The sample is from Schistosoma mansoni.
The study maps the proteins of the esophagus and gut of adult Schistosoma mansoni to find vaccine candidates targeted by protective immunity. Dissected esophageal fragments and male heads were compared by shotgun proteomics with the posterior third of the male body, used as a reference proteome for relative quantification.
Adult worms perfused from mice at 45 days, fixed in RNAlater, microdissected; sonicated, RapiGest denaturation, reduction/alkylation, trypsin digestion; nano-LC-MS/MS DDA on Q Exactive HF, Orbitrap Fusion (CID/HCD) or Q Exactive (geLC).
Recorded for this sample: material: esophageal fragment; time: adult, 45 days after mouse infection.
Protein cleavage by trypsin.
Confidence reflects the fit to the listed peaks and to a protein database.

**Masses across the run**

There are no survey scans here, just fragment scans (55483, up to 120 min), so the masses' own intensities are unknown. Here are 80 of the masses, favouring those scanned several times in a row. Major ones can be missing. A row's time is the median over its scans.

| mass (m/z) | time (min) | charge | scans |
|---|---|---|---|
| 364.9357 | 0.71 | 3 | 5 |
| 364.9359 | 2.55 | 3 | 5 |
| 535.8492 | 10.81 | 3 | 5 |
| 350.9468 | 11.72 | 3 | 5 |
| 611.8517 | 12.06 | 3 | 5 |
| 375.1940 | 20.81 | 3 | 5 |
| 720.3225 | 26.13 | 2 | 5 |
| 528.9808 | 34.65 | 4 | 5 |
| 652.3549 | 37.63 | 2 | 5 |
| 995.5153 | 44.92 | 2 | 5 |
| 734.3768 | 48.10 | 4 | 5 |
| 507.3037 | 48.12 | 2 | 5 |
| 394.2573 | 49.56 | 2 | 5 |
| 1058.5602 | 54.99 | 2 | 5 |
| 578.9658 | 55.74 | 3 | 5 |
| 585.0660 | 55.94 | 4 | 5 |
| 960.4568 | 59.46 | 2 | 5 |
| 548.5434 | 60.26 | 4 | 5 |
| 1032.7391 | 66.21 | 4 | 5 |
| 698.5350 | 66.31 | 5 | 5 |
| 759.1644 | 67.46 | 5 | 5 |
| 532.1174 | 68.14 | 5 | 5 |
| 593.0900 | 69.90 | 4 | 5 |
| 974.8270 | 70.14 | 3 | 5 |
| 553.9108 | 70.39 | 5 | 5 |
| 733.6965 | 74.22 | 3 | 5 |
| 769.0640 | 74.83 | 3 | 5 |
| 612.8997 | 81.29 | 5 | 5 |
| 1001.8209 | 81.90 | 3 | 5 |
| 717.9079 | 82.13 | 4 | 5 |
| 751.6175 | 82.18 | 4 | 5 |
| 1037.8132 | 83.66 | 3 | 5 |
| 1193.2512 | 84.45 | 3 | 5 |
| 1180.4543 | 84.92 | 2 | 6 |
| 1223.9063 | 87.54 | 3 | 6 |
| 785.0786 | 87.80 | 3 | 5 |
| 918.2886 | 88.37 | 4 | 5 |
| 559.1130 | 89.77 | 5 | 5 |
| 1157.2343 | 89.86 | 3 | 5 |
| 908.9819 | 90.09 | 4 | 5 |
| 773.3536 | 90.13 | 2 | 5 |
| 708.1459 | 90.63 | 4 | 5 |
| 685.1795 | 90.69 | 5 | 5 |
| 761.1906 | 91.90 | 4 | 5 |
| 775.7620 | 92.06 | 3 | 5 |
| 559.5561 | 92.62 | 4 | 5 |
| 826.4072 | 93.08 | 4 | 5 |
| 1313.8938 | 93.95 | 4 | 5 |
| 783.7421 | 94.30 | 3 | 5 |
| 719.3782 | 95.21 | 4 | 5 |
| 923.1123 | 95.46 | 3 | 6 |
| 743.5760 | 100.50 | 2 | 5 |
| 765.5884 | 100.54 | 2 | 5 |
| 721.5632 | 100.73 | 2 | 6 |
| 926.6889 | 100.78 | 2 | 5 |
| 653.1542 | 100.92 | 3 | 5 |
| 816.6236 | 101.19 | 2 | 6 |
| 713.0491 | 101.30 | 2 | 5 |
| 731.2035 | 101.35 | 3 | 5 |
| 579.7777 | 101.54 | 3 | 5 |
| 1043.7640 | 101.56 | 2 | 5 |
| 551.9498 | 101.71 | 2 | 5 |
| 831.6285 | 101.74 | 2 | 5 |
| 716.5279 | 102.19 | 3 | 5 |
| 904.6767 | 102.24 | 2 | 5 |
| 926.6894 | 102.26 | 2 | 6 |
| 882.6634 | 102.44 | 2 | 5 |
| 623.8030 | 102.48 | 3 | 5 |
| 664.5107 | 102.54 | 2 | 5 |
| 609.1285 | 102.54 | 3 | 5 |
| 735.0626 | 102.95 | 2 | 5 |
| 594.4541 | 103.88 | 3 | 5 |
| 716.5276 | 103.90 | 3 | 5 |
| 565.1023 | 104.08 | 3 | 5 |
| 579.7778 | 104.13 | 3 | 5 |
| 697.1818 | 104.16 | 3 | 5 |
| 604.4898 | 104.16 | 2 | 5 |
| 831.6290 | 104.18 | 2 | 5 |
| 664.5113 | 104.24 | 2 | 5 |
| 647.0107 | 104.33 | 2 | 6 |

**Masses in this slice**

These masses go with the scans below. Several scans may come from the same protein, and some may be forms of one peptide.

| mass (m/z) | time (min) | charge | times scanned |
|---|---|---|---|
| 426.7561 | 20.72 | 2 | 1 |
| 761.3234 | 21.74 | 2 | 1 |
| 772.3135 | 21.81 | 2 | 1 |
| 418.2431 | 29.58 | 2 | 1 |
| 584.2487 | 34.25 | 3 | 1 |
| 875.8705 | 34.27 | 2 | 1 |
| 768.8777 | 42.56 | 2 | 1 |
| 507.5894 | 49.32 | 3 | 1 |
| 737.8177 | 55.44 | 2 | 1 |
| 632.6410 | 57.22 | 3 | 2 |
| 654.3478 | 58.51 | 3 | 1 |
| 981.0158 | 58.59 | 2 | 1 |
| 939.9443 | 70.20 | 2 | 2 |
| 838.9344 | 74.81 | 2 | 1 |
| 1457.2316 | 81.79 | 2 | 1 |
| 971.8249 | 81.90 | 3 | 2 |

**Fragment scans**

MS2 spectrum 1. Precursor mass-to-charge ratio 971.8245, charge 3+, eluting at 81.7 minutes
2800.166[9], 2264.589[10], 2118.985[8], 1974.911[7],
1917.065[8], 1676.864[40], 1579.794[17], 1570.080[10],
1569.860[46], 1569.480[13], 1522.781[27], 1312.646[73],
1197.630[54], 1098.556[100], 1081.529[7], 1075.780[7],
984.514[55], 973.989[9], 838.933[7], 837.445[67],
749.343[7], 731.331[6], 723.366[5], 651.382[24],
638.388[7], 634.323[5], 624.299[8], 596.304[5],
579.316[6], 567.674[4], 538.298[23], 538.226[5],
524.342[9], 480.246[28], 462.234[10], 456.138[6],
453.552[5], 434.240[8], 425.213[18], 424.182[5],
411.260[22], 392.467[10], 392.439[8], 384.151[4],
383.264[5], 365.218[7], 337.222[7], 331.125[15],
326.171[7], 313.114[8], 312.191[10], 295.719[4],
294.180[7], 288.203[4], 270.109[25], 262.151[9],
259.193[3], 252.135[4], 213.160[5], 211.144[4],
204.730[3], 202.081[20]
Possible identities:
1) NSEPTIVLNPGDPGPLDVNFGELLYSR [near certain, 99%]
Protein: Low-density lipoprotein receptor (Ldl) (A0A3Q0KD55)
Identified fragments:
262.15 → y2
425.21 → y3
538.30 → y4
651.38 → y5
837.45 → y7
984.51 → y8
1098.56 → y9
1197.63 → y10
1312.65 → y11
1522.78 → y13
1676.86 → y15
838.93 → y15^2
202.08 → b2
331.13 → b3
1081.53 → y9-NH3
313.11 → b3-H2O
624.30 → b6-H2O
723.37 → b7-H2O
211.14 → internal PL
213.16 → internal IV
252.14 → internal PGP
270.11 → internal PGD
294.18 → internal PTI-H2O
312.19 → internal PTI
326.17 → internal PLD
365.22 → internal PGPL
384.15 → internal NPGD
411.26 → internal PTIV
424.18 → internal PGDPG
480.25 → internal PGPLD
524.34 → internal PTIVL
579.32 → internal PGPLDV
638.39 → internal PTIVLN

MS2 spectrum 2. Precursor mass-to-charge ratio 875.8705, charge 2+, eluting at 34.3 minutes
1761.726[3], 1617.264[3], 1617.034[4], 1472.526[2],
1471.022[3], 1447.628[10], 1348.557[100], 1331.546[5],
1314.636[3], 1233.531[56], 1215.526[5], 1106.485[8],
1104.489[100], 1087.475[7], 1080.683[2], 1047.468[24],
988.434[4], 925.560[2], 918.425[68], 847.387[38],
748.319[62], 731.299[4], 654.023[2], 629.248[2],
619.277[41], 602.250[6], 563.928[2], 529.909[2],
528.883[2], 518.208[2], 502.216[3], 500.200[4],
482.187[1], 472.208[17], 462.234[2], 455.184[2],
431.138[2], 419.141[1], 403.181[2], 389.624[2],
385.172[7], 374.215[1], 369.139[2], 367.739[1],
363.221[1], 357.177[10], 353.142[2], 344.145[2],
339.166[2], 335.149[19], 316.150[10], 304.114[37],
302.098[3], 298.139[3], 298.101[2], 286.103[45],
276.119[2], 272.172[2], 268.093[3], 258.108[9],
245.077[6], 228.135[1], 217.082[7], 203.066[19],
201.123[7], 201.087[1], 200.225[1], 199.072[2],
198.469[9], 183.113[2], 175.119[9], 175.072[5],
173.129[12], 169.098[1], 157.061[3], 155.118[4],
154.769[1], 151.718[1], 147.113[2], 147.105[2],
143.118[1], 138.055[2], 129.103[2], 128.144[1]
Possible identities:
1) SDTVDEGEAVEFHC(+57.02)R [near certain, 99%]
Protein: Low-density lipoprotein receptor (Ldl) (A0A3Q0KD55)
Identified fragments:
175.12 → y1
335.15 → y2
472.21 → y3
619.28 → y4
748.32 → y5
847.39 → y6
918.43 → y7
1047.47 → y8
1104.49 → y9
1233.53 → y10
1348.56 → y11
1447.63 → y12
203.07 → b2
304.11 → b3
403.18 → b4
518.21 → b5
455.18 → y3-NH3
602.25 → y4-NH3
731.30 → y5-NH3
1215.53 → y10-H2O
286.10 → b3-H2O
385.17 → b4-H2O
500.20 → b5-H2O
175.07 → a2
276.12 → a3
173.13 → internal TV-CO
183.11 → internal TV-H2O
199.07 → internal DT-H2O
201.09 → internal EA
201.12 → internal TV
217.08 → internal DT
245.08 → internal DE
258.11 → internal GEA
298.14 → internal DTV-H2O
302.10 → internal DEG
316.15 → internal DTV
344.15 → internal VDE
357.18 → internal GEAV
431.14 → internal DEGE

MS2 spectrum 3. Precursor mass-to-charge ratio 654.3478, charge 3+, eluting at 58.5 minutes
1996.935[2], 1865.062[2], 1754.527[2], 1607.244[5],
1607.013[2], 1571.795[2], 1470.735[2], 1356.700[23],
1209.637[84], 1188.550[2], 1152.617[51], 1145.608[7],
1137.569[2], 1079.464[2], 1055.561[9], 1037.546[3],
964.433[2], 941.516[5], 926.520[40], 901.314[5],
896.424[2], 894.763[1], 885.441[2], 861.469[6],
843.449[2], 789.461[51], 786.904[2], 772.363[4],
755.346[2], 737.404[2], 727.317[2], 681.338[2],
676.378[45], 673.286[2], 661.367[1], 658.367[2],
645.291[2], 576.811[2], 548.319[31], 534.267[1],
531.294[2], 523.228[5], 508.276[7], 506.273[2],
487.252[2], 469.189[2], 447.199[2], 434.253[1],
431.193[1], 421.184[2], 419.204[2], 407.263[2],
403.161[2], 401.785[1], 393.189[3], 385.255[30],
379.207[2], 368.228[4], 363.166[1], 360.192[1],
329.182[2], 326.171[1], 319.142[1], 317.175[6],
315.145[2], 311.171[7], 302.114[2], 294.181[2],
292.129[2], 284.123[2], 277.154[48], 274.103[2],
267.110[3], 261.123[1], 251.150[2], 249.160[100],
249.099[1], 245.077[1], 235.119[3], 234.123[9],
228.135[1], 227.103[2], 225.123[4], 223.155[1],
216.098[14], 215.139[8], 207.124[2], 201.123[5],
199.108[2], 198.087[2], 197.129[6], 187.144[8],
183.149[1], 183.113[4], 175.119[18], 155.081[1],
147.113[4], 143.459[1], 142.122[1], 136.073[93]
Possible identities:
1) LYITNFGPEHLQYPIR [near certain, 99%]
Protein: Low-density lipoprotein receptor (Ldl) (A0A3Q0KD55)
Identified fragments:
175.12 → y1
385.26 → y3
548.32 → y4
676.38 → y5
789.46 → y6
926.52 → y7
1055.56 → y8
1152.62 → y9
576.81 → y9^2
1209.64 → y10
1356.70 → y11
1470.74 → y12
1571.80 → y13
277.15 → b2
368.23 → y3-NH3
531.29 → y4-NH3
1037.55 → y8-H2O
885.44 → b15-NH3^2
249.16 → a2
155.08 → internal GP
187.14 → internal IT-CO
197.13 → internal IT-H2O
198.09 → internal TN-H2O
199.11 → internal PE-CO
215.14 → internal IT
216.10 → internal TN
223.16 → internal HL-CO
227.10 → internal PE
249.10 → internal EH-H2O
251.15 → internal HL
261.12 → internal YP
267.11 → internal EH
284.12 → internal GPE
292.13 → internal QY
311.17 → internal ITN-H2O
319.14 → internal NFG
329.18 → internal ITN
363.17 → internal TNF
379.21 → internal HLQ
421.18 → internal GPEH
431.19 → internal FGPE

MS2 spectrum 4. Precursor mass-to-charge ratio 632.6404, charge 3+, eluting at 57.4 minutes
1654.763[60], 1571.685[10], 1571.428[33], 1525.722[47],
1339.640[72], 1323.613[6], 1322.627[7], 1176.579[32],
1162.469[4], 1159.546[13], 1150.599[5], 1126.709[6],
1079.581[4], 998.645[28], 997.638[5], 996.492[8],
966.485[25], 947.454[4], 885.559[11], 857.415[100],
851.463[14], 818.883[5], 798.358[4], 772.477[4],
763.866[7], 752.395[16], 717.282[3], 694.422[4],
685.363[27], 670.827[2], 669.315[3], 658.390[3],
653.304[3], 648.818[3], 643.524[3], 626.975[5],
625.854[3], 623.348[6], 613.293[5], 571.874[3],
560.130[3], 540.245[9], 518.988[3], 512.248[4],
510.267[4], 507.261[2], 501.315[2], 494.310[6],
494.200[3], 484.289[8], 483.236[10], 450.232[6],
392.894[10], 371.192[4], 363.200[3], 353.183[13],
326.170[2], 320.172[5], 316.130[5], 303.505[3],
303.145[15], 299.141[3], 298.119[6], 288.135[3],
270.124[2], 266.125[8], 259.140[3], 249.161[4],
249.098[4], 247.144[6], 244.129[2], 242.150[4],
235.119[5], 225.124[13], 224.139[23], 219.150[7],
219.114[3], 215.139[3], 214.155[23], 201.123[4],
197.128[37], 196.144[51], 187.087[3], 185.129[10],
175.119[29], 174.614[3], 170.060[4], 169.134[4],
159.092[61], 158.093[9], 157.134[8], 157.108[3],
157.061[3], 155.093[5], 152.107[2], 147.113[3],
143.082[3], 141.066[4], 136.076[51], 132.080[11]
Possible identities:
1) QLEWYYRPFYSSTR [near certain, 99%]
Protein: Low-density lipoprotein receptor (Ldl) (A0A3Q0KD55)
Identified fragments:
175.12 → y1
363.20 → y3
450.23 → y4
613.29 → y5
857.42 → y7
507.26 → y8^2
1176.58 → y9
1339.64 → y10
1525.72 → y11
1654.76 → y12
242.15 → b2
371.19 → b3
157.11 → y1-H2O
158.09 → y1-NH3
259.14 → y2-NH3
996.49 → y8-NH3
1159.55 → y9-NH3
1322.63 → y10-NH3
818.88 → y12-H2O^2
224.14 → b2-H2O
225.12 → b2-NH3
353.18 → b3-H2O
540.25 → b4-NH3
214.16 → a2
288.14 → internal EW-CO
298.12 → internal EW-H2O
316.13 → internal EW
320.17 → internal YR
483.24 → internal YYR
669.32 → internal WYYR
136.08 → Imm-Y
159.09 → Imm-W

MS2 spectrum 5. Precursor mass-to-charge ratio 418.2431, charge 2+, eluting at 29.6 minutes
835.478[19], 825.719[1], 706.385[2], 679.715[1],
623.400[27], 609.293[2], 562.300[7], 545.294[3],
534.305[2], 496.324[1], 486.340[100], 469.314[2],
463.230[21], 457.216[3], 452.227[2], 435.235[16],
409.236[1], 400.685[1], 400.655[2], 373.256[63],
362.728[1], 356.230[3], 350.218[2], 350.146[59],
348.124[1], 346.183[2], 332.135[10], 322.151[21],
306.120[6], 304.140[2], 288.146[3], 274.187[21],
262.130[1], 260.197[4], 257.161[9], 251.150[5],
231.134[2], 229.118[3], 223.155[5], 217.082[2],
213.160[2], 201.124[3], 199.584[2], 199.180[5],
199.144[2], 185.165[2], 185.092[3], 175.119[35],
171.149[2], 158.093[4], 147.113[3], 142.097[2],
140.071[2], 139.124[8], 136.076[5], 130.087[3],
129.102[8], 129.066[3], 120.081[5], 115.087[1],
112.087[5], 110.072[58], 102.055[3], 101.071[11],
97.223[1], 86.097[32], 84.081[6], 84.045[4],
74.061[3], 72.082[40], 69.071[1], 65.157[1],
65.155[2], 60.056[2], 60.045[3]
Possible identities:
1) (-17.03)-QTHLVVR [near certain, 99%]
Protein: Low-density lipoprotein receptor (Ldl) (A0A3Q0KD55)
Identified fragments:
175.12 → y1
274.19 → y2
373.26 → y3
486.34 → y4
623.40 → y5
362.73 → y6^2
350.15 → b3
463.23 → b4
562.30 → b5
158.09 → y1-NH3
257.16 → y2-NH3
356.23 → y3-NH3
469.31 → y4-NH3
332.14 → b3-H2O
84.05 → a1
185.09 → a2
322.15 → a3
435.24 → a4
534.31 → a5
409.24 → prec-H2O^2
835.48 → prec
171.15 → internal VV-CO
185.17 → internal LV-CO
199.14 → internal VV
213.16 → internal LV
223.16 → internal HL-CO
251.15 → internal HL
350.22 → internal HLV
72.08 → Imm-V
74.06 → Imm-T
86.10 → Imm-L/I
101.07 → Imm-Q
110.07 → Imm-H
112.09 → Imm-R-NH3

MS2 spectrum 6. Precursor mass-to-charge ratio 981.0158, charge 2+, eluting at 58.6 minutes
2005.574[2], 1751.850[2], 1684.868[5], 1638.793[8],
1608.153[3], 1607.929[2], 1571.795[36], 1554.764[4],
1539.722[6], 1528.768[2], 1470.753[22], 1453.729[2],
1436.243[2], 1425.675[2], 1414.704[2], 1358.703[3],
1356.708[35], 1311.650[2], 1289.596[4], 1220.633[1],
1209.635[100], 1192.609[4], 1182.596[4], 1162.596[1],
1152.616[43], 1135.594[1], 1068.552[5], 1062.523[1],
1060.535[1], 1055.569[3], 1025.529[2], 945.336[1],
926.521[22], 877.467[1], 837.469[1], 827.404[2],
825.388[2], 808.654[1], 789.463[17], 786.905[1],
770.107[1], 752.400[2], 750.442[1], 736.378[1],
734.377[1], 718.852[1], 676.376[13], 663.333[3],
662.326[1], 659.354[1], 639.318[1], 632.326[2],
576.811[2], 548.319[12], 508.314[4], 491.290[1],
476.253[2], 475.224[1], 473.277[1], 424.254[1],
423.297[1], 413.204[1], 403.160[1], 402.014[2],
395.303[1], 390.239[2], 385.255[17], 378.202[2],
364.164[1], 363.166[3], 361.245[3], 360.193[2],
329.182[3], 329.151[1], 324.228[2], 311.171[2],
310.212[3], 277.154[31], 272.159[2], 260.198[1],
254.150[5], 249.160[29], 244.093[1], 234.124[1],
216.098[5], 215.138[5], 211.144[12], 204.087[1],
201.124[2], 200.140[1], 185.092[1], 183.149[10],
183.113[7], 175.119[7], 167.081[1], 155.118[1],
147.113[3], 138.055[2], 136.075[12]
The same neutral mass as scan 3, at another charge and at about the same time. Recurring here: that scan's y7, y8, y9, y9^2, y10, y11, y12 and y13.
Possible identities:
1) LYITNFGPEHLQYPIR [near certain, 99%]
Protein: Low-density lipoprotein receptor (Ldl) (A0A3Q0KD55)
Identified fragments:
175.12 → y1
385.26 → y3
548.32 → y4
676.38 → y5
789.46 → y6
926.52 → y7
1055.57 → y8
1152.62 → y9
576.81 → y9^2
1209.64 → y10
1356.71 → y11
1470.75 → y12
1571.80 → y13
1684.87 → y14
277.15 → b2
390.24 → b3
491.29 → b4
752.40 → b6
659.35 → y5-NH3
1135.59 → y9-NH3
1192.61 → y10-NH3
1453.73 → y12-NH3
1554.76 → y13-NH3
473.28 → b4-H2O
249.16 → a2
183.15 → internal PI-CO
211.14 → internal PI
215.14 → internal IT
216.10 → internal TN
311.17 → internal ITN-H2O
329.18 → internal ITN
360.19 → internal YIT-H2O
363.17 → internal TNF
364.16 → internal PEH
378.20 → internal YIT
476.25 → internal ITNF
136.08 → Imm-Y

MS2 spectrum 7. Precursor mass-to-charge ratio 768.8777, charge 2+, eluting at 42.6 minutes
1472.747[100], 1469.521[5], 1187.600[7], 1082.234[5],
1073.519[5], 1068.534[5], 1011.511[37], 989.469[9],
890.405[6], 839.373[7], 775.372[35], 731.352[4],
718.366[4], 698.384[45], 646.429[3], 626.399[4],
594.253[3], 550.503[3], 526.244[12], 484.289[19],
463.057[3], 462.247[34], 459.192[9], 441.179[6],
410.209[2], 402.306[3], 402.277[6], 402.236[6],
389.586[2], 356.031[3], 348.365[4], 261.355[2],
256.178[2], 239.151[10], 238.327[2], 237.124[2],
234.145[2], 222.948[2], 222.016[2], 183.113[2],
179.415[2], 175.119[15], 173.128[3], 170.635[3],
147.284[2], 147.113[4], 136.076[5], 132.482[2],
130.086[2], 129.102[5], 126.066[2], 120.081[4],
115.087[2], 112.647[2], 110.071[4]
Possible identities:
1) VRLDVDTPDGFM(+15.99)R [near certain, 99%]
Protein: Low-density lipoprotein receptor (Ldl) (A0A3Q0KD55)
Identified fragments:
175.12 → y1
526.24 → y4
839.37 → y7
256.18 → b2
484.29 → b4
698.38 → b6
1011.51 → b9
1068.53 → b10
462.25 → y4-CH4SO
775.37 → y7-CH4SO
890.41 → y8-CH4SO
989.47 → y9-CH4SO
239.15 → b2-NH3
120.08 → Imm-F

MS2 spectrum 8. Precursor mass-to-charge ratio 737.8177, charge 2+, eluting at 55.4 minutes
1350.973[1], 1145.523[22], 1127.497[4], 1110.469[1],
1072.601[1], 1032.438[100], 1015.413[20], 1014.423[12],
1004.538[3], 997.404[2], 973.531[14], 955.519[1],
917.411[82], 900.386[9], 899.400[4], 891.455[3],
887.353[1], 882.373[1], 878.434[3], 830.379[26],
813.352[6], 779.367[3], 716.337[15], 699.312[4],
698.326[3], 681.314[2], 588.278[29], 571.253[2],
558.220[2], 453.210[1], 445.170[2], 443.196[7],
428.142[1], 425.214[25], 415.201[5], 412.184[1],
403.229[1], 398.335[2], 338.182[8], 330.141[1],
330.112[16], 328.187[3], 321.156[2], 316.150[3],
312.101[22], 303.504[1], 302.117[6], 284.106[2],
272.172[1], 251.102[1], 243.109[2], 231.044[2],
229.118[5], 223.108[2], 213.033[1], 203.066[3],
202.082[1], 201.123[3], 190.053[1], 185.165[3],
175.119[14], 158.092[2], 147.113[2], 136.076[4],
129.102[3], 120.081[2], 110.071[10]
Possible identities:
1) C(+39.99)SVLDSNQYSYR [likely, 75%]
Protein: Low-density lipoprotein receptor (Ldl) (A0A3Q0KD55), if the peptide is right
Identified fragments:
175.12 → y1
338.18 → y2
425.21 → y3
588.28 → y4
716.34 → y5
830.38 → y6
917.41 → y7
1032.44 → y8
1145.52 → y9
231.04 → b2
330.11 → b3
443.20 → b4
558.22 → b5
887.35 → b8
158.09 → y1-NH3
321.16 → y2-NH3
571.25 → y4-NH3
698.33 → y5-H2O
699.31 → y5-NH3
813.35 → y6-NH3
899.40 → y7-H2O
900.39 → y7-NH3
1014.42 → y8-H2O
1015.41 → y8-NH3
213.03 → b2-H2O
312.10 → b3-H2O
302.12 → a3
415.20 → a4
201.12 → internal LD-CO
202.08 → internal SN
203.07 → internal DS
223.11 → internal YS-CO
229.12 → internal LD
243.11 → internal NQ
251.10 → internal YS
316.15 → internal LDS
328.19 → internal VLD
330.14 → internal SNQ
445.17 → internal DSNQ
136.08 → Imm-Y

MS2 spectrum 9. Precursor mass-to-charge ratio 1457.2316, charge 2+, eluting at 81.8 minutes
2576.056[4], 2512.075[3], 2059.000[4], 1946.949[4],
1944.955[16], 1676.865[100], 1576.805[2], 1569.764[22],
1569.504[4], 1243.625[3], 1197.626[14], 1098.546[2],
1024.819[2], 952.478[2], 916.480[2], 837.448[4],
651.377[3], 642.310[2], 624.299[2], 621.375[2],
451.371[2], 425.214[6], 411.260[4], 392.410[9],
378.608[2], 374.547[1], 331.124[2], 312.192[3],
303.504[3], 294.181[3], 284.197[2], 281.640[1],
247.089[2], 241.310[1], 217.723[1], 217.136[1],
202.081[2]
The same neutral mass as scan 1, at another charge and at about the same time. Recurring here: that scan's b2, b3, y3, y5, y7, y9, y10 and y15.
Possible identities:
1) NSEPTIVLNPGDPGPLDVNFGELLYSR [very likely, 90%]
Protein: Low-density lipoprotein receptor (Ldl) (A0A3Q0KD55)
Identified fragments:
425.21 → y3
651.38 → y5
837.45 → y7
1098.55 → y9
1197.63 → y10
1676.87 → y15
202.08 → b2
331.12 → b3
642.31 → b6
624.30 → b6-H2O
2059.00 → b20-H2O
294.18 → internal PTI-H2O
312.19 → internal PTI
411.26 → internal PTIV

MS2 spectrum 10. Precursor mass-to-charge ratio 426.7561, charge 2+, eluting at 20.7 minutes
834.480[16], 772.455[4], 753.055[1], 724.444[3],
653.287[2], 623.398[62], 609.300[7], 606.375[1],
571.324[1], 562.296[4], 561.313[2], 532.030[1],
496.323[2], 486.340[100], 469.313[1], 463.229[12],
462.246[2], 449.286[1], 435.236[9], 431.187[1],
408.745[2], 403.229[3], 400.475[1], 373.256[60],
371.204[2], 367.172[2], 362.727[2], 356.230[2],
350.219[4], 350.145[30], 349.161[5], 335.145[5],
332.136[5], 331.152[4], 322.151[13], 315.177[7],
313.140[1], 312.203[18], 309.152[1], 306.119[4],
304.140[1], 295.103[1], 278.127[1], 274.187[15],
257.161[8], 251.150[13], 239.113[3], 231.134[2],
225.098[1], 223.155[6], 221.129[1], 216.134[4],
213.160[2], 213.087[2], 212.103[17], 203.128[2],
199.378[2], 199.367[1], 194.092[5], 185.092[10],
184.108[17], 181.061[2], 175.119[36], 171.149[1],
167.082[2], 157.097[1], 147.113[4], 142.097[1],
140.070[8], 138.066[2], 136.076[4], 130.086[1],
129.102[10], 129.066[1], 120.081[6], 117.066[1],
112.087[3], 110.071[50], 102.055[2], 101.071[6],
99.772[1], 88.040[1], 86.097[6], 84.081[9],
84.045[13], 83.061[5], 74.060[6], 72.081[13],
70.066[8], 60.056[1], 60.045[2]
Compared with scan 5, this peptide measures about 17.03 Da heavier. Shared peaks include that scan's y1, y2, y3, y4, y5 and y6^2. Moved by the same mass: that scan's b3 to 367.17.
Possible identities:
1) QTHLVVR [near certain, 99%]
Protein: Low-density lipoprotein receptor (Ldl) (A0A3Q0KD55)
Identified fragments:
175.12 → y1
274.19 → y2
373.26 → y3
486.34 → y4
623.40 → y5
312.20 → y5^2
724.44 → y6
362.73 → y6^2
367.17 → b3
257.16 → y2-NH3
356.23 → y3-NH3
469.31 → y4-NH3
606.38 → y5-NH3
212.10 → b2-H2O
213.09 → b2-NH3
349.16 → b3-H2O
350.15 → b3-NH3
462.25 → b4-H2O
463.23 → b4-NH3
561.31 → b5-H2O
562.30 → b5-NH3
101.07 → a1
213.16 → internal LV
223.16 → internal HL-CO
239.11 → internal TH
251.15 → internal HL
350.22 → internal HLV
449.29 → internal HLVV
72.08 → Imm-V
74.06 → Imm-T
84.05 → Imm-Q-NH3
86.10 → Imm-L/I
110.07 → Imm-H
112.09 → Imm-R-NH3

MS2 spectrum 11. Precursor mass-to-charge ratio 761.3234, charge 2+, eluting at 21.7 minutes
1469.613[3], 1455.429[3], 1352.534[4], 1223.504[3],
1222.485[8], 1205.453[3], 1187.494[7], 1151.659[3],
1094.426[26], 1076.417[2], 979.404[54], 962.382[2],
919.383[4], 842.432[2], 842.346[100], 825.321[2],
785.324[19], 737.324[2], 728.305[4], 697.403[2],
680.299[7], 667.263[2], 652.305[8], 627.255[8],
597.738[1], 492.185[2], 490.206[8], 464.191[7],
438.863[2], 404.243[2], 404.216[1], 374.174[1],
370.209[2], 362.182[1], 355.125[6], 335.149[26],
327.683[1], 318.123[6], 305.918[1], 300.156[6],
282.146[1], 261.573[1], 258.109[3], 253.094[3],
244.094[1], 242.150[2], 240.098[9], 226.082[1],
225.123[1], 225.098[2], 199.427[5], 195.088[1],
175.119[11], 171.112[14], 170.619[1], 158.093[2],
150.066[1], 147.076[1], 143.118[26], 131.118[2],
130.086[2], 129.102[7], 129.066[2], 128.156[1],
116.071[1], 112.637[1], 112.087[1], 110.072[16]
Possible identities:
1) GIEQDHGGTYEC(+57.02)R [near certain, 99%]
Protein: Low-density lipoprotein receptor (Ldl) (A0A3Q0KD55)
Identified fragments:
175.12 → y1
335.15 → y2
464.19 → y3
627.26 → y4
728.31 → y5
785.32 → y6
842.35 → y7
979.40 → y8
490.21 → y8^2
1094.43 → y9
1222.49 → y10
171.11 → b2
300.16 → b3
680.30 → b6
737.32 → b7
1187.49 → b11
158.09 → y1-NH3
318.12 → y2-NH3
825.32 → y7-NH3
962.38 → y8-NH3
1076.42 → y9-H2O
1205.45 → y10-NH3
667.26 → y11-H2O^2
282.15 → b3-H2O
143.12 → a2
652.31 → a6
195.09 → internal HG
225.10 → internal DH-CO
240.10 → internal EQ-H2O
244.09 → internal QD
253.09 → internal DH
258.11 → internal EQ
110.07 → Imm-H
112.09 → Imm-R-NH3

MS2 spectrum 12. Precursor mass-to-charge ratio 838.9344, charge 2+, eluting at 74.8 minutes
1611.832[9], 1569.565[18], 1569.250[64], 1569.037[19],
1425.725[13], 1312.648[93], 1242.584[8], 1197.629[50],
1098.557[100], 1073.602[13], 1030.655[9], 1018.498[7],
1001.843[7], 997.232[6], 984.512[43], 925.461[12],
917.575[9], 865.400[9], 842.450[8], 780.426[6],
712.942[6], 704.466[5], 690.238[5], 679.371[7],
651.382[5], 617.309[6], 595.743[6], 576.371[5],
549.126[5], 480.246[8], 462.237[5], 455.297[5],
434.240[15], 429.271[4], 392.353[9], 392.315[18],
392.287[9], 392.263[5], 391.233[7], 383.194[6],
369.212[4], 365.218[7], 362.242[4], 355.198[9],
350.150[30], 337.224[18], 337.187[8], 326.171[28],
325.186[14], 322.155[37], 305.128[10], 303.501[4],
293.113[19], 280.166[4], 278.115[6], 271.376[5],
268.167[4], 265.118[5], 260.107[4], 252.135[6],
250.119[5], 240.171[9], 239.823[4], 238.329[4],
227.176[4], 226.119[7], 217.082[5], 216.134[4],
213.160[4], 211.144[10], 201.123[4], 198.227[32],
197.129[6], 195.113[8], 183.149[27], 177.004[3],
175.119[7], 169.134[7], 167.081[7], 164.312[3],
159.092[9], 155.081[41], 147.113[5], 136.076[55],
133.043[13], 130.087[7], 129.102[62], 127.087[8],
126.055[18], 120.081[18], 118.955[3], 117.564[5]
Relative to scan 9, the neutral mass is about 1236.59 Da lighter. Recurring here: that scan's y5, y9 and y10.
Possible identities:
1) PGPLDVNFGELLYSR [near certain, 99%]
Protein: Low-density lipoprotein receptor (Ldl) (A0A3Q0KD55)
Identified fragments:
175.12 → y1
651.38 → y5
780.43 → y6
984.51 → y8
1098.56 → y9
1197.63 → y10
1312.65 → y11
1425.73 → y12
155.08 → b2
252.14 → b3
365.22 → b4
480.25 → b5
462.24 → b5-H2O
127.09 → a2
337.22 → a4
268.17 → internal GPL
326.17 → internal PLD
383.19 → internal GPLD
120.08 → Imm-F
136.08 → Imm-Y

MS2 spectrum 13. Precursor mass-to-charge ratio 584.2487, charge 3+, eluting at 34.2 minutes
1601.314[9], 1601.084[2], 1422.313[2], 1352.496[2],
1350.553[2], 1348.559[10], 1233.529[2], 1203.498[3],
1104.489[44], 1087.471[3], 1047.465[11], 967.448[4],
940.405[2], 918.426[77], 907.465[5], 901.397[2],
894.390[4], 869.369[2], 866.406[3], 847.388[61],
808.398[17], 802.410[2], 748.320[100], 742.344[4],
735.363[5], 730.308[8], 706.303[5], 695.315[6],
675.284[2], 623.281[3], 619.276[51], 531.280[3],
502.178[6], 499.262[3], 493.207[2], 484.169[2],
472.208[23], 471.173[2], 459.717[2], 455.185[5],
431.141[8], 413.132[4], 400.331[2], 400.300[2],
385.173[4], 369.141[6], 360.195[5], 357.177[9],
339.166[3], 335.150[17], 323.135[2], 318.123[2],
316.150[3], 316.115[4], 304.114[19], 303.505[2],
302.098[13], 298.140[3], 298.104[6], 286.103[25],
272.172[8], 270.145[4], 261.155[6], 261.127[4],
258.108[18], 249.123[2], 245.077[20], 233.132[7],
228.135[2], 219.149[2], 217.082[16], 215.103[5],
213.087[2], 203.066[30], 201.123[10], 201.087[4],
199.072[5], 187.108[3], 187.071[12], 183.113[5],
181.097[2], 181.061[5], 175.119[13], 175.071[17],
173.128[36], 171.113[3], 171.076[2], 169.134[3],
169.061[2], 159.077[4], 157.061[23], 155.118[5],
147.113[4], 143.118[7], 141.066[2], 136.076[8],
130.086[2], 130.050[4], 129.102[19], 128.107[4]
Same neutral mass as scan 2, at another charge and at about the same time. The peaks in common include scan 2's y4, y5, y6, y7, y8, y9, y10 and y11.
Possible identities:
1) SDTVDEGEAVEFHC(+57.02)R [near certain, 99%]
Protein: Low-density lipoprotein receptor (Ldl) (A0A3Q0KD55)
Identified fragments:
175.12 → y1
335.15 → y2
472.21 → y3
619.28 → y4
748.32 → y5
847.39 → y6
918.43 → y7
459.72 → y7^2
1047.47 → y8
1104.49 → y9
1233.53 → y10
1348.56 → y11
203.07 → b2
304.11 → b3
318.12 → y2-NH3
455.19 → y3-NH3
730.31 → y5-H2O
901.40 → y7-NH3
1087.47 → y9-NH3
286.10 → b3-H2O
385.17 → b4-H2O
175.07 → a2
143.12 → internal AV-CO
159.08 → internal EG-CO
169.06 → internal EG-H2O
171.11 → internal AV
173.13 → internal TV-CO
183.11 → internal TV-H2O
187.07 → internal EG
187.11 → internal VD-CO
199.07 → internal DT-H2O
201.09 → internal EA
201.12 → internal TV
215.10 → internal VD
217.08 → internal DT
245.08 → internal DE
258.11 → internal GEA
298.10 → internal EGE-H2O
298.14 → internal DTV-H2O
302.10 → internal DEG
316.12 → internal EGE
316.15 → internal DTV
357.18 → internal GEAV
431.14 → internal DEGE

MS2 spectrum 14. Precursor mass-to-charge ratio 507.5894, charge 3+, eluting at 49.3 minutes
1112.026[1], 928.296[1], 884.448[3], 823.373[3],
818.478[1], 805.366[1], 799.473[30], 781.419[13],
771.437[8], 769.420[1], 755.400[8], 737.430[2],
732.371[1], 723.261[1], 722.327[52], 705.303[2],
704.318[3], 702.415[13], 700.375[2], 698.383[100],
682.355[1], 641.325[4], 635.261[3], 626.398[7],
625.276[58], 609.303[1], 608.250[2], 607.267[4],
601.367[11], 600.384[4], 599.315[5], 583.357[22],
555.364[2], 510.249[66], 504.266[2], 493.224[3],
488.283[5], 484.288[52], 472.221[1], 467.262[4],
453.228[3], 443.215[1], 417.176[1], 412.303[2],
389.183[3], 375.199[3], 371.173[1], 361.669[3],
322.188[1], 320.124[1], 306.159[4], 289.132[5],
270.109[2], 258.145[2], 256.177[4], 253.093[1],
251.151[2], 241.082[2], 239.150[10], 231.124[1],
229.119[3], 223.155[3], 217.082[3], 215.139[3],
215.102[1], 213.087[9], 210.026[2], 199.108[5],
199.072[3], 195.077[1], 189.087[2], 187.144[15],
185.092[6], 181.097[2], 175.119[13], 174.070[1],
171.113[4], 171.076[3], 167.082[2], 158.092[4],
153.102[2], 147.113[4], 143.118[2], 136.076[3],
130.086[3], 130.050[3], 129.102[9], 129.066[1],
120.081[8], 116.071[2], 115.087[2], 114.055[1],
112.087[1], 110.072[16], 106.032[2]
Compared with scan 7, the neutral mass is about 15.99 Da lighter. Shared peaks include scan 7's b2, b4, b6 and y1. Shifted by that mass: that scan's y4 to 510.25, y7 to 823.37.
Possible identities:
1) VRLDVDTPDGFMR [near certain, 99%]
Protein: Low-density lipoprotein receptor (Ldl) (A0A3Q0KD55)
Identified fragments:
175.12 → y1
306.16 → y2
453.23 → y3
510.25 → y4
625.28 → y5
722.33 → y6
361.67 → y6^2
823.37 → y7
256.18 → b2
484.29 → b4
583.36 → b5
698.38 → b6
158.09 → y1-NH3
289.13 → y2-NH3
493.22 → y4-NH3
607.27 → y5-H2O
608.25 → y5-NH3
704.32 → y6-H2O
705.30 → y6-NH3
805.37 → y7-H2O
239.15 → b2-NH3
120.08 → b2-NH3^2
467.26 → b4-NH3
781.42 → b7-H2O
555.36 → a5
171.11 → internal TP-CO
181.10 → internal TP-H2O
185.09 → internal PD-CO
189.09 → internal DT-CO
199.07 → internal DT-H2O
199.11 → internal TP
213.09 → internal PD
215.10 → internal DV
217.08 → internal DT
229.12 → internal LD
270.11 → internal PDG
320.12 → internal DGF
417.18 → internal PDGF
443.22 → internal LDVD
112.09 → Imm-R-NH3
Probably co-isolated: TLPTLLAER (2+), giving b2 215.14, y3 375.20, y4 488.28, y5 601.37, y6 702.42, y7 799.47

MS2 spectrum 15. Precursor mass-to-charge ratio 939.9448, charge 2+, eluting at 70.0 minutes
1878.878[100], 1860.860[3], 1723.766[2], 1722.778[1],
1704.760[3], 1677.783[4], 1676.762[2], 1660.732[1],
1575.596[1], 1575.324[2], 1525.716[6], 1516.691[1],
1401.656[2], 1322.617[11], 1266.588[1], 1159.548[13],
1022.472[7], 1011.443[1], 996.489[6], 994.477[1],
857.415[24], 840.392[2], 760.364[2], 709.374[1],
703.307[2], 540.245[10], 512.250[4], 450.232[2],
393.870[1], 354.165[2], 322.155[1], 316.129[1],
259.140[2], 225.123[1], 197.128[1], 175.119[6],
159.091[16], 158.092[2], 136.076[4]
Against scan 4, the neutral mass is about 17.02 Da lighter. Recurring here: that scan's y1, y4, y7 and y11. Shifted by that mass: that scan's b2 to 225.12, b3 to 354.17.
Possible identities:
1) (-17.03)-QLEWYYRPFYSSTR [near certain, 99%]
Protein: Low-density lipoprotein receptor (Ldl) (A0A3Q0KD55)
Identified fragments:
175.12 → y1
450.23 → y4
760.36 → y6
857.42 → y7
1525.72 → y11
225.12 → b2
354.17 → b3
540.25 → b4
703.31 → b5
1022.47 → b7
1266.59 → b9
1516.69 → b11
1704.76 → b13
158.09 → y1-NH3
259.14 → y2-NH3
840.39 → y7-NH3
996.49 → y8-NH3
1159.55 → y9-NH3
1322.62 → y10-NH3
197.13 → a2
512.25 → a4
994.48 → a7
1676.76 → a13
1878.88 → prec
316.13 → internal EW
136.08 → Imm-Y
159.09 → Imm-W

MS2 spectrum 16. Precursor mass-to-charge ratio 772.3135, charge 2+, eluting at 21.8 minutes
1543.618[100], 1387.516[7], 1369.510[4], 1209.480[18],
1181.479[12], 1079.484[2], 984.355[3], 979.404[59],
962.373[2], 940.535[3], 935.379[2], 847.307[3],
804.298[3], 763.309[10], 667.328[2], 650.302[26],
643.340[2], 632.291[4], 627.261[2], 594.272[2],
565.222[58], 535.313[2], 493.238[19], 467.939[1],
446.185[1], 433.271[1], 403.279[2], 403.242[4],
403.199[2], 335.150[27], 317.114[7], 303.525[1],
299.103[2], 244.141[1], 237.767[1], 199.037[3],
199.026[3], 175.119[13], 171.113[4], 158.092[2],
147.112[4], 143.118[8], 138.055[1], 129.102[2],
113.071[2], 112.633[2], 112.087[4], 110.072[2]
Possible identities:
1) GIEQDHGGTYEC(+57.02)R, carrying a sodium ion in place of a proton (+21.982 Da) at an undetermined site [long shot, 35%]
Protein: Low-density lipoprotein receptor (Ldl) (A0A3Q0KD55), if the peptide is right
Identified fragments:
175.12 → y1
335.15 → y2
627.26 → y4
979.40 → y8
171.11 → b2
565.22 → b5
1209.48 → b11
1369.51 → b12
158.09 → y1-NH3
446.19 → y3-H2O
962.37 → y8-NH3
143.12 → a2
1181.48 → a11
763.31 → prec-H2O^2
1543.62 → prec
110.07 → Imm-H
112.09 → Imm-R-NH3

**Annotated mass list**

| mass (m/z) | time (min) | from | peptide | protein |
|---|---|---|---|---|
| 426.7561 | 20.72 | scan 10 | QTHLVVR | Low-density lipoprotein receptor (Ldl) (A0A3Q0KD55) |
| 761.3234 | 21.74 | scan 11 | GIEQDHGGTYEC(+57.02)R | Low-density lipoprotein receptor (Ldl) (A0A3Q0KD55) |
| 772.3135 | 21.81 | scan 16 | GIEQDHGGTYEC(+57.02)R with a sodium ion in place of a proton (+21.982 Da); the site is not settled (only a guess) | Low-density lipoprotein receptor (Ldl) (A0A3Q0KD55), if the peptide is right |
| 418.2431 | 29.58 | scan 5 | (-17.03)-QTHLVVR | Low-density lipoprotein receptor (Ldl) (A0A3Q0KD55) |
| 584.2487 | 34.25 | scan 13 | SDTVDEGEAVEFHC(+57.02)R | Low-density lipoprotein receptor (Ldl) (A0A3Q0KD55) |
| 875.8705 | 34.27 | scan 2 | SDTVDEGEAVEFHC(+57.02)R | Low-density lipoprotein receptor (Ldl) (A0A3Q0KD55) |
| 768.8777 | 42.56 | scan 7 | VRLDVDTPDGFM(+15.99)R | Low-density lipoprotein receptor (Ldl) (A0A3Q0KD55) |
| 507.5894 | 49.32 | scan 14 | VRLDVDTPDGFMR | Low-density lipoprotein receptor (Ldl) (A0A3Q0KD55) |
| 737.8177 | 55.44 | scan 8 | C(+39.99)SVLDSNQYSYR (uncertain) | Low-density lipoprotein receptor (Ldl) (A0A3Q0KD55), if the peptide is right |
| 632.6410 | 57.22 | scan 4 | QLEWYYRPFYSSTR | Low-density lipoprotein receptor (Ldl) (A0A3Q0KD55) |
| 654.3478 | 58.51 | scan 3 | LYITNFGPEHLQYPIR | Low-density lipoprotein receptor (Ldl) (A0A3Q0KD55) |
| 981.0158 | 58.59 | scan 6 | LYITNFGPEHLQYPIR | Low-density lipoprotein receptor (Ldl) (A0A3Q0KD55) |
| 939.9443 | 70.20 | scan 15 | (-17.03)-QLEWYYRPFYSSTR | Low-density lipoprotein receptor (Ldl) (A0A3Q0KD55) |
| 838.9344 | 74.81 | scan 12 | PGPLDVNFGELLYSR | Low-density lipoprotein receptor (Ldl) (A0A3Q0KD55) |
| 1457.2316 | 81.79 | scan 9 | NSEPTIVLNPGDPGPLDVNFGELLYSR | Low-density lipoprotein receptor (Ldl) (A0A3Q0KD55) |
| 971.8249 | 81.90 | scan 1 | NSEPTIVLNPGDPGPLDVNFGELLYSR | Low-density lipoprotein receptor (Ldl) (A0A3Q0KD55) |

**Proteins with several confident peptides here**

- Scans 1, 2, 3, 4, 5, 6, 7, 9, 10, 11, 12, 13, 14 and 15: 8 peptides of Low-density lipoprotein receptor (Ldl) (A0A3Q0KD55). These scans cover residues 143-169, 200-215, 506-518, 525-531, 542-556 and 567-593 of its 964 residues. Scans 8 and 16 may belong here too.